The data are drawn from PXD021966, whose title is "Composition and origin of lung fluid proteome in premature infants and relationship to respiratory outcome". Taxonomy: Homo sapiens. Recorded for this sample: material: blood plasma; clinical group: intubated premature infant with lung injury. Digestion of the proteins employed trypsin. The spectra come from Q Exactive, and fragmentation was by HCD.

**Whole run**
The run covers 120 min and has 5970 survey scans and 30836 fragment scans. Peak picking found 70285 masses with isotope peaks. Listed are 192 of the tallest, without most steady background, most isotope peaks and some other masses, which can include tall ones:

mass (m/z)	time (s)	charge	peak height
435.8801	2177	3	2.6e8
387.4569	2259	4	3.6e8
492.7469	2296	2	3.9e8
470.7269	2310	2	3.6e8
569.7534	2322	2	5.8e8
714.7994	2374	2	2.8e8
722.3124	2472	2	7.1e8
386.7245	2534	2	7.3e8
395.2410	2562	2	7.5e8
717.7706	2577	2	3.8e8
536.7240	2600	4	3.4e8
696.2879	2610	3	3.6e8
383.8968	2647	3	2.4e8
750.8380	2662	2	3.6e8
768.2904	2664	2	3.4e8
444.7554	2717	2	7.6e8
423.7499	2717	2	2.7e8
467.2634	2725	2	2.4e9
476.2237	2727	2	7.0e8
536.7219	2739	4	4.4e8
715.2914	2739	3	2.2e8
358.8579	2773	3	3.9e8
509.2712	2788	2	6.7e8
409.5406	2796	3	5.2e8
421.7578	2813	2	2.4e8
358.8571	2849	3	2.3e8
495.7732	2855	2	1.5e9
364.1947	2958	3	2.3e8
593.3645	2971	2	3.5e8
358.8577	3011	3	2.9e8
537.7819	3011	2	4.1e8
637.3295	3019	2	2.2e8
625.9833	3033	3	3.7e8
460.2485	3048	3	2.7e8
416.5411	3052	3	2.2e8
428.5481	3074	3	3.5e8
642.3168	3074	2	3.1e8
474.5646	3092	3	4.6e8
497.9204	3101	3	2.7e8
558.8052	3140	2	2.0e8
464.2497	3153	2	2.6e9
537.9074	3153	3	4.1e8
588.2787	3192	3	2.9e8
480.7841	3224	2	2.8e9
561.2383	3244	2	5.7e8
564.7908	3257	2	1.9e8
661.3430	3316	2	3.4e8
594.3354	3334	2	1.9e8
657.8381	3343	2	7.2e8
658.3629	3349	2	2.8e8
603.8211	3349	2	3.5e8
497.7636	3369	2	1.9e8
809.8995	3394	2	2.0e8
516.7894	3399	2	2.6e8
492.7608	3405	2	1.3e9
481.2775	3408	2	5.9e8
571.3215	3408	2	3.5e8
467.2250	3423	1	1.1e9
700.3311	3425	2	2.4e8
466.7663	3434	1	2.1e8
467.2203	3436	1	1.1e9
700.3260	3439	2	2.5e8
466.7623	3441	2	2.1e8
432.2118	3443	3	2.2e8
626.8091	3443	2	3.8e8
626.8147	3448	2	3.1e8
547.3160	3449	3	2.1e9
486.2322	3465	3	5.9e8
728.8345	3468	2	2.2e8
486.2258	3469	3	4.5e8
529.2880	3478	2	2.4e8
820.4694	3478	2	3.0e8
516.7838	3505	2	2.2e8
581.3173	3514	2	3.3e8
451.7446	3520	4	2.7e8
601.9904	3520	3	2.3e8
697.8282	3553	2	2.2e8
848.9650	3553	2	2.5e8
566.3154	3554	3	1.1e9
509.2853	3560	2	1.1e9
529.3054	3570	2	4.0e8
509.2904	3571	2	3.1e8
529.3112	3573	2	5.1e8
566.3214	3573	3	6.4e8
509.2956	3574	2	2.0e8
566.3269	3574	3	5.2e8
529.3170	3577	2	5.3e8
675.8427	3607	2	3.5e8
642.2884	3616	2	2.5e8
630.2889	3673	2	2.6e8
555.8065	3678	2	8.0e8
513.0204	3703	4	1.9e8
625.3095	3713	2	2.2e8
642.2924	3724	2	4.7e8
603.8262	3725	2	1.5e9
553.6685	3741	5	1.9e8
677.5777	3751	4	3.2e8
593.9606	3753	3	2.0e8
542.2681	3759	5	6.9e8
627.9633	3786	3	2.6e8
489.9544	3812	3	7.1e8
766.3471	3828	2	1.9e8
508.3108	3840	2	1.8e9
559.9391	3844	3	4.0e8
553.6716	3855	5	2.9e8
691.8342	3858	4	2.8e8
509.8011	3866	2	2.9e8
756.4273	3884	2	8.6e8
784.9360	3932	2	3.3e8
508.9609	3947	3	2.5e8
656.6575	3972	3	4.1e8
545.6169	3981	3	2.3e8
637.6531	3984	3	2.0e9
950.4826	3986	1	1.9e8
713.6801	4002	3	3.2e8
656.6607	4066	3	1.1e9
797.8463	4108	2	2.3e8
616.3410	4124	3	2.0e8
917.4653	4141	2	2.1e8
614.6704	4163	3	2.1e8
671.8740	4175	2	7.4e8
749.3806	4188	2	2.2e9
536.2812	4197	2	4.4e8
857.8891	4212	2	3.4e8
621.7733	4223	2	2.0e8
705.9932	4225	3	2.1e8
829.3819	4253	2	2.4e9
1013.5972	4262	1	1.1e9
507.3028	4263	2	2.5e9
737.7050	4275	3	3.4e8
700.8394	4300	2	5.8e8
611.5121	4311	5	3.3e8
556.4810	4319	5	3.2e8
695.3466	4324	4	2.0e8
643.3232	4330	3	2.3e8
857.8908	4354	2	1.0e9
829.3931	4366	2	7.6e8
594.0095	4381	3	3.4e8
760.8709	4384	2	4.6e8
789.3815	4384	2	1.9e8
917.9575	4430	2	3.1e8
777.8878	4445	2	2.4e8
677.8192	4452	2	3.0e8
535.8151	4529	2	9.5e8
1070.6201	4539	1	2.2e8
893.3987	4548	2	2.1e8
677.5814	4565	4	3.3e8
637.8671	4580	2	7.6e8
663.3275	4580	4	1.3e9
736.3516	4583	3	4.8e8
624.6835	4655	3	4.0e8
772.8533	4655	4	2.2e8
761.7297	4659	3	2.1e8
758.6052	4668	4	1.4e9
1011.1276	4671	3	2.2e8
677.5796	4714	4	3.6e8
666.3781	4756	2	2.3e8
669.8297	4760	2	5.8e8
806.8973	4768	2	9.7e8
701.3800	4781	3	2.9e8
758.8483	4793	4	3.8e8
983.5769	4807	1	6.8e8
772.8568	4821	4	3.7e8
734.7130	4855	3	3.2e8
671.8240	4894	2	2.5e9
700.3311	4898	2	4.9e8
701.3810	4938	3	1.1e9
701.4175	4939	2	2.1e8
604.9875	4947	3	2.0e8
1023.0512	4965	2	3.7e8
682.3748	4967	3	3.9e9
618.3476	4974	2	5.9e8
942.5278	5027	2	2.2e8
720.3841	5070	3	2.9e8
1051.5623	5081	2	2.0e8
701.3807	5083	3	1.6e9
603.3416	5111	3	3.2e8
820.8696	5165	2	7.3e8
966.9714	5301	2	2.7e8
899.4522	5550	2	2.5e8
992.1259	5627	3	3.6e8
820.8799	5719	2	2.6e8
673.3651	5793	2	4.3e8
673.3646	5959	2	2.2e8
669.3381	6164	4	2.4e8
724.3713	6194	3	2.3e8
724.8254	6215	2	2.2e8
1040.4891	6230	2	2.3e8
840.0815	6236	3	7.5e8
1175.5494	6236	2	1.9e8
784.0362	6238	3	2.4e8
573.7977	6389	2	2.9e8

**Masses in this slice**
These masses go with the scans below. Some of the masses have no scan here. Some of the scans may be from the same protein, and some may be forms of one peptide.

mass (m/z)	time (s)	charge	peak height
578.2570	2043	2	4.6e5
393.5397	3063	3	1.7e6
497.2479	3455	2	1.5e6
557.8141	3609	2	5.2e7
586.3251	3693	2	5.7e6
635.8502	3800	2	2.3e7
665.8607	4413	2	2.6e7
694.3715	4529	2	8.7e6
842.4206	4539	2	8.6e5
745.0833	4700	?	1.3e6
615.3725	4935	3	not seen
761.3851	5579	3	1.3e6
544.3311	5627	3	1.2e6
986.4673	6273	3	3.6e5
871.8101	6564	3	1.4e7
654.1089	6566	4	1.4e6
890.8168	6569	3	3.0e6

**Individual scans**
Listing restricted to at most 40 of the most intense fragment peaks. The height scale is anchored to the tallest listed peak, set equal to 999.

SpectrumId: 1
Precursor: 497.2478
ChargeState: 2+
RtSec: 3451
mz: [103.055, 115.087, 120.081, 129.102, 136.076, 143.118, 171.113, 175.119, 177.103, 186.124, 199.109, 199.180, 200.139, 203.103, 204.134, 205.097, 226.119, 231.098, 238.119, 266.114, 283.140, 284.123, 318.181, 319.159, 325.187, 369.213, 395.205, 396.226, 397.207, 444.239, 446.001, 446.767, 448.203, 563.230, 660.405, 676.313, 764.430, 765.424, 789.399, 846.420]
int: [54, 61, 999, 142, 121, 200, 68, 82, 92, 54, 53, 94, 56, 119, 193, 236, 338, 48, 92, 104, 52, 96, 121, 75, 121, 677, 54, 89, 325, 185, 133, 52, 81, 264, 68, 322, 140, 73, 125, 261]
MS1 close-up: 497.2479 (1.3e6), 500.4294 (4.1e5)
Best candidate: FGLLDEDGK (99%)
From: Complement C4-B (C4B, P0C0L5) (or a close relative)
Assignments: 120.081 imm F, 129.102 y1-H2O, 143.118 int(GL-CO), 171.113 int(GL), 177.103 a2, 186.124 y2-H2O, 204.134 y2, 205.097 b2, 318.181 b3, 319.159 y3, 395.205 y7++, 448.203 y4, 563.230 y5, 676.313 y6, 789.399 y7, 846.420 y8

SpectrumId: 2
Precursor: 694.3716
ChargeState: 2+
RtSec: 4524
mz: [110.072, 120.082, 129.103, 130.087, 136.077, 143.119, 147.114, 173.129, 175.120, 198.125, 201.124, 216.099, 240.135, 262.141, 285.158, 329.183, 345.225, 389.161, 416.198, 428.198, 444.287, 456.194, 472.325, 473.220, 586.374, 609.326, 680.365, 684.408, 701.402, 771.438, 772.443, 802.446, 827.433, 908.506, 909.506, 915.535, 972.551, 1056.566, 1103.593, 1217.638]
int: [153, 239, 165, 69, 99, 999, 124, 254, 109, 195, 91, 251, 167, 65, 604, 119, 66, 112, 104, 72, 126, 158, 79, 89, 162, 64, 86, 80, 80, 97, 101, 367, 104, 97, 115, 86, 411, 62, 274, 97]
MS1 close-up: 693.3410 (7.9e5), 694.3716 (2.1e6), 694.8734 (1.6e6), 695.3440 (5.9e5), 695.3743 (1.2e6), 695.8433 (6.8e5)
Best candidate: (cam)-LNMGITDLQGLR (85%)
From: Complement C4-B (C4B, P0C0L5) (or a close relative)
Assignments: 143.119 a1, 175.120 y1, 285.158 b2, 345.225 y3, 416.198 b3, 456.194 b4-NH3, 473.220 b4, 586.374 y5, 609.326 y11++, 701.402 y6, 802.446 y7, 915.535 y8, 972.551 y9, 1103.593 y10, 1217.638 y11

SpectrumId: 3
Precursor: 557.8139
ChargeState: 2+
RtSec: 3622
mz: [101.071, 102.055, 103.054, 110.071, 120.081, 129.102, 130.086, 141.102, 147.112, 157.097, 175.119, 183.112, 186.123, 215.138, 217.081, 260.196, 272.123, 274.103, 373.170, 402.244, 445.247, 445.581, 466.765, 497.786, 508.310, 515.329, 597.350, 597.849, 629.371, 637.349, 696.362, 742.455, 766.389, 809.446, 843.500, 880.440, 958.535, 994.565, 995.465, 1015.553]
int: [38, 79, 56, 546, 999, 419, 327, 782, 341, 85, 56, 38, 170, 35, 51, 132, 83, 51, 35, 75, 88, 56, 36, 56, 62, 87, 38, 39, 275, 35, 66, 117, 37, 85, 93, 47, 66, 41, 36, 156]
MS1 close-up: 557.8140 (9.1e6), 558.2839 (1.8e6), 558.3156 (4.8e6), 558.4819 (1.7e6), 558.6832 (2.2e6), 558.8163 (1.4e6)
Best candidate: VGDTLNLNLR (99%)
From: Complement C4-B (C4B, P0C0L5) (or a close relative)
Assignments: 129.102 a2, 157.097 b2, 175.119 y1, 272.123 b3, 274.103 int(GDT), 373.170 b4, 402.244 y3, 515.329 y4, 629.371 y5, 696.362 b7-NH3, 742.455 y6, 843.500 y7, 958.535 y8, 1015.553 y9

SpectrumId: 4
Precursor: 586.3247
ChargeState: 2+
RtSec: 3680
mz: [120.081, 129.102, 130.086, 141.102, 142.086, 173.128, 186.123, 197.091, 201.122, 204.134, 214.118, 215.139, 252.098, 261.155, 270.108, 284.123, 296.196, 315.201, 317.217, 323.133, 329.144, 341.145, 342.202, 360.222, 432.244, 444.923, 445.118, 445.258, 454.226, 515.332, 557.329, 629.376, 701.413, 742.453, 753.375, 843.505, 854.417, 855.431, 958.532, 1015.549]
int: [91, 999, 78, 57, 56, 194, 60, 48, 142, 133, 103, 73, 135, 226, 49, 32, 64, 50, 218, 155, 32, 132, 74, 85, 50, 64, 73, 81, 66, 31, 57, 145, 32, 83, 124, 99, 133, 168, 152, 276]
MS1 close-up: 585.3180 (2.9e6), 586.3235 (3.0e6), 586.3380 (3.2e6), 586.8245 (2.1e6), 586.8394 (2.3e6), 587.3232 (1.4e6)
Relative to scan 3, the neutral mass is about 57.02 Da heavier. Recurring here: that scan's y4, y5, y6, y7, y8 and y9. Moved by the same mass: that scan's b2 to 214.118, b3 to 329.144.
Best candidate: (cam)-VGDTLNLNLR (80%)
From: Complement C4-B (C4B, P0C0L5) (or a close relative), if the peptide is right
Assignments: 129.102 a1, 186.123 a2, 214.118 b2, 215.139 int(TL), 329.144 b3, 515.332 y4, 629.376 y5, 742.453 y6, 753.375 b7-NH3, 843.505 y7, 958.532 y8, 1015.549 y9

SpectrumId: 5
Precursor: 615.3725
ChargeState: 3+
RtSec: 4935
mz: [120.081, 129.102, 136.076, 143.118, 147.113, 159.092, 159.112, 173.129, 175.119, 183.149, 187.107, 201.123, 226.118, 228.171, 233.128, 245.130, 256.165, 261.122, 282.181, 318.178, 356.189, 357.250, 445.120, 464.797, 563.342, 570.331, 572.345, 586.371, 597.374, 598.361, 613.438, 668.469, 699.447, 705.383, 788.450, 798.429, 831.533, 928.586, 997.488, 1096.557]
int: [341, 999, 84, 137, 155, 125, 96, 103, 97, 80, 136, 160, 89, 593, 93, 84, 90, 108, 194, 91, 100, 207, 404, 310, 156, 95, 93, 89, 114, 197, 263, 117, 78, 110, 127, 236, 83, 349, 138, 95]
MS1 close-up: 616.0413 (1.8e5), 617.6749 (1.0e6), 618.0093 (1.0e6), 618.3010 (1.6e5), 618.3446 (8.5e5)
Best candidate: RH(cam)LVPGAPFLLQALVR (25%); else (cam)-RHLVPGAPFLLQALVR (10%)
The site of the modification is ambiguous.
From: Complement C4-B (C4B, P0C0L5) (or a close relative), if the peptide is right
Assignments, assuming the first: 120.081 imm F, 175.119 y1, 563.342 b4, 586.371 y5, 699.447 y6, 788.450 b7

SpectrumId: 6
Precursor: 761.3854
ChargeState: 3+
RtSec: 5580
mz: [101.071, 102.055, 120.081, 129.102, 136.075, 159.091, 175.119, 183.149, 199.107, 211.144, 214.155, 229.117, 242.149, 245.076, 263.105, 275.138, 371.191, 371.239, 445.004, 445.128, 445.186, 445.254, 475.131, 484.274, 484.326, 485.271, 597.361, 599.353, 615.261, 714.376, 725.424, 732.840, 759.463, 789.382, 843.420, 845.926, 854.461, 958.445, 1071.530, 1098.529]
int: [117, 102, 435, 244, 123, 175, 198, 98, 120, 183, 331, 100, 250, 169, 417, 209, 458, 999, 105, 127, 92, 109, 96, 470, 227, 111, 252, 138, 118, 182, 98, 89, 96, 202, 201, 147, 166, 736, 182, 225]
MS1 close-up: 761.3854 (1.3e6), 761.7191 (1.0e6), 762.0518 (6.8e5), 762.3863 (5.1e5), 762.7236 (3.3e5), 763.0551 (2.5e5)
Best candidate: (cam)-ALEILQEEDLIDEDDIPVR (75%)
From: Complement C4-B (C4B, P0C0L5) (or a close relative), if the peptide is right
Assignments: 101.071 a1, 102.055 imm E, 175.119 y1, 183.149 int(IP-CO), 211.144 int(IP), 214.155 a2, 229.117 int(DL), 242.149 b2, 245.076 int(ED), 371.191 b3, 371.239 y3, 475.131 int(DEDD), 484.274 b4, 484.326 y4, 597.361 b5, 599.353 y5, 714.376 y6, 725.424 b6, 843.420 y7, 854.461 b7, 958.445 y8, 1071.530 y9, 1098.529 b9

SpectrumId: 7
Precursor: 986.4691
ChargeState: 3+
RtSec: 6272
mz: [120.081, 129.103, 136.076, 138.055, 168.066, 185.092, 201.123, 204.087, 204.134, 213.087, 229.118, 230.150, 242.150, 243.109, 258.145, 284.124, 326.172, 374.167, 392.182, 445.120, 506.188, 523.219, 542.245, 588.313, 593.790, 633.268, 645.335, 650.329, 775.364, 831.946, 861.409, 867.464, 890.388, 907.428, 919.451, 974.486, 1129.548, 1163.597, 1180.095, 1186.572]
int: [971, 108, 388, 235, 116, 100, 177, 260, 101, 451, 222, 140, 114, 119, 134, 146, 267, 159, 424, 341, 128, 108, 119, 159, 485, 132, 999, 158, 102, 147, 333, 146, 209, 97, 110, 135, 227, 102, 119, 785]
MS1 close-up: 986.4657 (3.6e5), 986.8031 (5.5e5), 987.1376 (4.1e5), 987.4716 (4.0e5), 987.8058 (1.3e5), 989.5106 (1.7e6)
Best candidate: EVYMPSSIFQDDFVIPDISEPGTWK(cam) (15%); else EVYMPSSIFQDDFVIPDISE(cam)PGTWK (15%)
The site of the modification is ambiguous.
From: Complement C4-B (C4B, P0C0L5) (or a close relative), if the peptide is right
Assignments, assuming the first: 120.081 imm F, 136.076 imm Y, 185.092 int(PS), 201.123 a2, 204.134 y1, 213.087 int(PD), 229.118 b2, 284.124 int(EPG), 326.172 int(IPD), 374.167 b3-H2O, 392.182 b3, 506.188 int(FQDD), 523.219 b4, 542.245 int(PDISE), 593.790 y10++, 645.335 y5, 650.329 y11++, 861.409 y7, 907.428 b8, 974.486 y8, 1186.572 y10

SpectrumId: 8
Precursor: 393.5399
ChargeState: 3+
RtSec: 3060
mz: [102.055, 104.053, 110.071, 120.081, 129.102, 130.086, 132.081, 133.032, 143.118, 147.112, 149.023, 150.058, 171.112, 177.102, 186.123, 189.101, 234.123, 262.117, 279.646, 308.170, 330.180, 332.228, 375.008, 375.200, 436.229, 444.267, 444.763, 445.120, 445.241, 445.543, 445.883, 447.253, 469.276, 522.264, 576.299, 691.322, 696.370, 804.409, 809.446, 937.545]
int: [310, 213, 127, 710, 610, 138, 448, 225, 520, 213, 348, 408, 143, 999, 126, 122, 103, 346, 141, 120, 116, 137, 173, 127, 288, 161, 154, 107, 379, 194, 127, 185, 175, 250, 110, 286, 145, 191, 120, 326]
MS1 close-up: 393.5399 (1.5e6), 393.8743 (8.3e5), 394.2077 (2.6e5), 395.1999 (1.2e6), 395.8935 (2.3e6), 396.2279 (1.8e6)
Best candidate: (cam)-FGLLDEDGKK (70%)
From: Complement C4-B (C4B, P0C0L5) (or a close relative), if the peptide is right
Assignments: 102.055 imm E, 120.081 imm F, 129.102 y1-H2O, 130.086 y1-NH3, 147.112 y1, 177.102 a1, 234.123 a2, 262.117 b2, 279.646 y5-H2O++, 332.228 y3, 375.200 b3, 447.253 y4, 576.299 y5, 691.322 y6, 804.409 y7

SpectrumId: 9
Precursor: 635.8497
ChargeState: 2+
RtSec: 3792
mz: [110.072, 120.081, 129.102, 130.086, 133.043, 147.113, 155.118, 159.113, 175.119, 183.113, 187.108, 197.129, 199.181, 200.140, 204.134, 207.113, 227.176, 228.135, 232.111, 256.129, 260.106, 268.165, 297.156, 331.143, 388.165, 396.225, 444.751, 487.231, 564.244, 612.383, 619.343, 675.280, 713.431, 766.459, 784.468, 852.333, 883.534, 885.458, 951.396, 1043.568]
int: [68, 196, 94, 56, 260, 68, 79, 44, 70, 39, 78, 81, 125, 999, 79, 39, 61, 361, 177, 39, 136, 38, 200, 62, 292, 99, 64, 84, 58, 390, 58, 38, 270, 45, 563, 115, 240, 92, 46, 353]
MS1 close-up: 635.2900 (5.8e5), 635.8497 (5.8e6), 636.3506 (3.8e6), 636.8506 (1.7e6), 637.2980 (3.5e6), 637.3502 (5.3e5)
Best candidate: (cam)-GLC(cam)VATPVQLR (70%)
From: Complement C4-B (C4B, P0C0L5) (or a close relative), if the peptide is right
Assignments: 133.043 imm C(cam), 175.119 y1, 197.129 int(PV), 200.140 a2, 228.135 b2, 232.111 int(C(cam)V-CO), 260.106 int(C(cam)V), 331.143 int(C(cam)VA), 388.165 b3, 487.231 b4, 612.383 y5, 713.431 y6, 766.459 y7-H2O, 784.468 y7, 883.534 y8, 1043.568 y9

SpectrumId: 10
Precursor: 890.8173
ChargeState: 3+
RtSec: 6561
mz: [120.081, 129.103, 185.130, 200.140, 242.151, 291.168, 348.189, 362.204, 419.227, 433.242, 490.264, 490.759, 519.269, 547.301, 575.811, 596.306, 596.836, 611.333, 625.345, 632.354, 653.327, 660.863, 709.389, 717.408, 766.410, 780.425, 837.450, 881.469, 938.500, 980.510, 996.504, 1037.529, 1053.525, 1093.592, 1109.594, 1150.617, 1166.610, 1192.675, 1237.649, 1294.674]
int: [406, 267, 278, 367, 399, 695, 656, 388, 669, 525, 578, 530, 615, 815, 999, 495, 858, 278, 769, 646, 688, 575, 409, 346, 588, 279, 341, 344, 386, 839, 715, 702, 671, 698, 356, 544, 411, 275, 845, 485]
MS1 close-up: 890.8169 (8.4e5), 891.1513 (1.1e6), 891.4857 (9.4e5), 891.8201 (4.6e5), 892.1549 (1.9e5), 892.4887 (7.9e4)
Best candidate: none found

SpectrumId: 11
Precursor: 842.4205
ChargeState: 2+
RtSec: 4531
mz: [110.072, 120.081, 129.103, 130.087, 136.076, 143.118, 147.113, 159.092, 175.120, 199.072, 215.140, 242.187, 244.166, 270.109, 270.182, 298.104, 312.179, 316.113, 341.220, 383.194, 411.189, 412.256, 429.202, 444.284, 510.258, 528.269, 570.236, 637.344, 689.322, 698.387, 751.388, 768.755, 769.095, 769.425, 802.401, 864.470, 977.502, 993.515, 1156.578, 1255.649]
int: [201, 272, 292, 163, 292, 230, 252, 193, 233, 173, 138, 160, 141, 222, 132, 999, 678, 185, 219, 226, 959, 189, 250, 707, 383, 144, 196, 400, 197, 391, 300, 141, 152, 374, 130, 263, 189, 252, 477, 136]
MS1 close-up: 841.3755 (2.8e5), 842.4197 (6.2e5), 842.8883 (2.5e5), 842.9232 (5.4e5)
Best candidate: EE(cam)LVYELNPLDHR (45%); else E(cam)ELVYELNPLDHR (25%)
The site of the modification is ambiguous.
From: Complement C4-B (C4B, P0C0L5) (or a close relative), if the peptide is right
Assignments, assuming the first: 110.072 imm H, 136.076 imm Y, 175.120 y1, 298.104 b2-H2O, 312.179 y2, 316.113 b2, 411.189 b3-H2O, 429.202 b3, 510.258 b4-H2O, 528.269 b4, 637.344 y5, 751.388 y6, 864.470 y7, 993.515 y8, 1156.578 y9, 1255.649 y10

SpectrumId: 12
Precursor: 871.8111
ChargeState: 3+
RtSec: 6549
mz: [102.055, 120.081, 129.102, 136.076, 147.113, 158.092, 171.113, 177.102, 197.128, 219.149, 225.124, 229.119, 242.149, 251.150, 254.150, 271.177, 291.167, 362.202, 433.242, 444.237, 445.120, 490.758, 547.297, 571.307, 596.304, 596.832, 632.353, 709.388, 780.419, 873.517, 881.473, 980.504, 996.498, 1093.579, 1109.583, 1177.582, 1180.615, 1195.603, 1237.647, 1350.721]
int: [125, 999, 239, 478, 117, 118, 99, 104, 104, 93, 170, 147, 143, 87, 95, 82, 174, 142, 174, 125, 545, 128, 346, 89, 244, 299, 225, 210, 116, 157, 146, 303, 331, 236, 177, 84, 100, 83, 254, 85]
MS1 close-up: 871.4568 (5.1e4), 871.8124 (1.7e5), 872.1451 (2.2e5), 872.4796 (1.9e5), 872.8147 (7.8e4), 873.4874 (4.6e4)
Best candidate: LHLETDSLALVALGALDTALYAAGSK (99%)
From: Complement C4-B (C4B, P0C0L5) (or a close relative)
Assignments: 102.055 imm E, 129.102 y1-H2O, 136.076 imm Y, 147.113 y1, 171.113 int(VA), 229.119 int(LD), 242.149 int(ALG), 251.150 b2, 291.167 y3, 362.202 y4, 433.242 y5, 490.758 b9++, 547.297 b10++, 596.304 y6, 596.832 b11++, 632.353 b12++, 709.388 y7, 780.419 y8, 881.473 y9, 980.504 b9, 996.498 y10, 1093.579 b10, 1109.583 y11, 1180.615 y12, 1237.647 y13, 1350.721 y14

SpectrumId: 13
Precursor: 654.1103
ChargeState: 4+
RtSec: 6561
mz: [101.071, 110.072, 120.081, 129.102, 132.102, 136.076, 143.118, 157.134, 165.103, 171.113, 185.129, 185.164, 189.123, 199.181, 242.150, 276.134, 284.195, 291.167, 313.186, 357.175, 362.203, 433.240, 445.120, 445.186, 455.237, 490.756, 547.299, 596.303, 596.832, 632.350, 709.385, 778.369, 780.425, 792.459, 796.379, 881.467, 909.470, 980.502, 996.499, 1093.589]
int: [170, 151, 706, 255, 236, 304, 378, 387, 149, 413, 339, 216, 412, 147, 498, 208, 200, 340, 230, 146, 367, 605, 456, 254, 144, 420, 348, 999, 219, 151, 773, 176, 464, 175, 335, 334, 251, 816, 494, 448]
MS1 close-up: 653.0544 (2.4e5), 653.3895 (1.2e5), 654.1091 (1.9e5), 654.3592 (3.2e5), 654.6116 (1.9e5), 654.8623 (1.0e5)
Same neutral mass as scan 12, in a different charge state and at about the same time. The peaks in common include that scan's y3, y4, y5, y6, y7, y8, y9 and y10.
Best candidate: LHLETDSLALVALGALDTALYAAGSK (99%)
From: Complement C4-B (C4B, P0C0L5) (or a close relative)
Assignments: 110.072 imm H, 129.102 y1-H2O, 136.076 imm Y, 143.118 int(VA-CO), 157.134 int(LA-CO), 171.113 int(VA), 185.129 int(LA), 242.150 int(ALG), 284.195 int(ALV), 291.167 y3, 313.186 int(ALGA), 357.175 int(GALD), 362.203 y4, 433.240 y5, 455.237 b8++, 490.756 b9++, 547.299 b10++, 596.303 y6, 596.832 b11++, 632.350 b12++, 709.385 y7, 778.369 b7-H2O, 780.425 y8, 796.379 b7, 881.467 y9, 909.470 b8, 980.502 b9, 996.499 y10, 1093.589 b10

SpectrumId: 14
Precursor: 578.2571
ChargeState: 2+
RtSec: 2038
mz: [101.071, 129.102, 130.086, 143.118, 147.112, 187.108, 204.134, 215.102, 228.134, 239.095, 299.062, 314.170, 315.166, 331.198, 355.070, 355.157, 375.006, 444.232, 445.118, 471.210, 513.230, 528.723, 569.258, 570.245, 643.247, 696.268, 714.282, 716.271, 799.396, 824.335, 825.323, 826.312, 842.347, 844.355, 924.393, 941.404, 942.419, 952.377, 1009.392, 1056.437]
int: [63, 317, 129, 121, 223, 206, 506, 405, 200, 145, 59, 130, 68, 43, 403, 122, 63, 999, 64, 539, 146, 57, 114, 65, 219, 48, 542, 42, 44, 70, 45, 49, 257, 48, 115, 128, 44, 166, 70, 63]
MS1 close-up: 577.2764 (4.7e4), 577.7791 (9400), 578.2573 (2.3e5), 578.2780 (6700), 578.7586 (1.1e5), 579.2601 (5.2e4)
Best candidate: VDVQAGAC(cam)EGK with a sodium ion in place of a proton (+21.982 Da); the site is not settled (90%)
From: Complement C4-B (C4B, P0C0L5) (or a close relative)
Assignments: 101.071 imm Q, 129.102 y1-H2O, 130.086 y1-NH3, 147.112 y1, 187.108 a2, 204.134 y2, 215.102 b2, 228.134 int(VQ), 314.170 b3, 355.157 y3, 471.210 y9++, 528.723 y10++, 569.258 parent-H2O++, 643.247 y6, 696.268 y7-H2O, 714.282 y7, 824.335 y8-H2O, 825.323 y8-NH3, 842.347 y8, 924.393 y9-NH3, 941.404 y9, 952.377 b9, 1009.392 b10, 1056.437 y10

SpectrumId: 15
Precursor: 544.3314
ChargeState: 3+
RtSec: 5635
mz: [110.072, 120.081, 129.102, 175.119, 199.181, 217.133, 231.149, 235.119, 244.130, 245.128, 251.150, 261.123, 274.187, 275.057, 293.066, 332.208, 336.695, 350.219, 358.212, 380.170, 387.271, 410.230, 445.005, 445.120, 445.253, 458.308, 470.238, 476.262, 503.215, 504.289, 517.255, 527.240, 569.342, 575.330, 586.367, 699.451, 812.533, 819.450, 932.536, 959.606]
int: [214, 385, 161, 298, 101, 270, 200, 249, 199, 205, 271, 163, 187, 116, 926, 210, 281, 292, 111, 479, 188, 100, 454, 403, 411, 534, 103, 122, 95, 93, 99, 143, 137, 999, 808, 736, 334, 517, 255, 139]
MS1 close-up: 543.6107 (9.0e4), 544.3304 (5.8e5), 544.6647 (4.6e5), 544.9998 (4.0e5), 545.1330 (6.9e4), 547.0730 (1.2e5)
Best candidate: HLVPGAPFLLQALVR (99%)
From: Complement C4-B (C4B, P0C0L5) (or a close relative)
Assignments: 110.072 imm H, 120.081 imm F, 175.119 y1, 217.133 int(PF-CO), 245.128 int(PF), 251.150 b2, 274.187 y2, 332.208 b3-H2O, 336.695 b7++, 350.219 b3, 358.212 int(PFL), 387.271 y3, 410.230 b8++, 458.308 y4, 470.238 int(PGAPF), 504.289 b5, 569.342 y5-NH3, 575.330 b6, 586.367 y5, 699.451 y6, 812.533 y7, 819.450 b8, 932.536 b9, 959.606 y8

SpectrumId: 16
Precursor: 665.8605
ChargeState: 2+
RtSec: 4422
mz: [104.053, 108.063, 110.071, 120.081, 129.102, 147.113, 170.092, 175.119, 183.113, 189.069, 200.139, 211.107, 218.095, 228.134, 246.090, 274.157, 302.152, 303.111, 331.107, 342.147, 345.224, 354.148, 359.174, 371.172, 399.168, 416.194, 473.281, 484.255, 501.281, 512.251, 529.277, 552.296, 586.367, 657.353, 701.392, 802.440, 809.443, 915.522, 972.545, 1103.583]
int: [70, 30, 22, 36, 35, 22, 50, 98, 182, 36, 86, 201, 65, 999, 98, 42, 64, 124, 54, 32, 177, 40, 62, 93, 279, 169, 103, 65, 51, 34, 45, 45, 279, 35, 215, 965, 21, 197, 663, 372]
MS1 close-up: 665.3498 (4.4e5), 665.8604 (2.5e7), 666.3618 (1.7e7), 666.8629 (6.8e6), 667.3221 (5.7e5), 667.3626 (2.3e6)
Compared with scan 2, this peptide measures about 57.02 Da lighter. Recurring here: that scan's y1, y3, y5, y6, y7, y8, y9 and y10. Moved by the same mass: that scan's b2 to 228.134, b3 to 359.174, b4 to 416.194.
Best candidate: LNMGITDLQGLR (99%)
From: Complement C4-B (C4B, P0C0L5) (or a close relative)
Assignments: 104.053 imm M, 175.119 y1, 189.069 int(MG), 200.139 a2, 211.107 b2-NH3, 218.095 int(NM-CO), 228.134 b2, 246.090 int(NM), 302.152 int(MGI), 303.111 int(NMG), 342.147 b3-NH3, 345.224 y3, 359.174 b3, 399.168 b4-NH3, 416.194 b4, 473.281 y4, 501.281 a5, 512.251 b5-NH3, 529.277 b5, 552.296 y10++, 586.367 y5, 701.392 y6, 802.440 y7, 915.522 y8, 972.545 y9, 1103.583 y10

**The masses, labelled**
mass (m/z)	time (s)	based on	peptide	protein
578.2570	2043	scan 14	VDVQAGAC(cam)EGK and a sodium ion in place of a proton (+21.982 Da), position not fixed by the fragments	C4B (or a close relative)
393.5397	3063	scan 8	(cam)-FGLLDEDGKK (uncertain)	C4B (or a close relative), if the peptide is right
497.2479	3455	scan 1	FGLLDEDGK	C4B (or a close relative)
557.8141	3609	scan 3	VGDTLNLNLR	C4B (or a close relative)
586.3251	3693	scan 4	(cam)-VGDTLNLNLR (uncertain)	C4B (or a close relative), if the peptide is right
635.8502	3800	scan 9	(cam)-GLC(cam)VATPVQLR (uncertain)	C4B (or a close relative), if the peptide is right
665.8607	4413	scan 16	LNMGITDLQGLR	C4B (or a close relative)
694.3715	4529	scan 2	(cam)-LNMGITDLQGLR	C4B (or a close relative)
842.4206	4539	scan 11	EE(cam)LVYELNPLDHR (only a guess)	C4B (or a close relative), if the peptide is right
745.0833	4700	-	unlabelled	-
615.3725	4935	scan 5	RH(cam)LVPGAPFLLQALVR (only a guess)	C4B (or a close relative), if the peptide is right
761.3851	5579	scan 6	(cam)-ALEILQEEDLIDEDDIPVR (uncertain)	C4B (or a close relative), if the peptide is right
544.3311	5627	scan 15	HLVPGAPFLLQALVR	C4B (or a close relative)
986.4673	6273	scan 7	EVYMPSSIFQDDFVIPDISEPGTWK(cam) (only a guess)	C4B (or a close relative), if the peptide is right
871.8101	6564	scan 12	LHLETDSLALVALGALDTALYAAGSK	C4B (or a close relative)
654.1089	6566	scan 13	LHLETDSLALVALGALDTALYAAGSK	C4B (or a close relative)
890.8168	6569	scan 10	unlabelled	-

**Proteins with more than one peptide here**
- Scans 1, 2, 3, 12, 13, 14, 15 and 16: 6 peptides of Complement C4-B (C4B, P0C0L5). These scans cover residues 284-292, 326-337, 377-391, 485-494, 560-570 and 589-614 of its 1744 residues. Each could also come from a close relative. Scans 4, 5, 6, 7, 8, 9 and 11 may belong here too.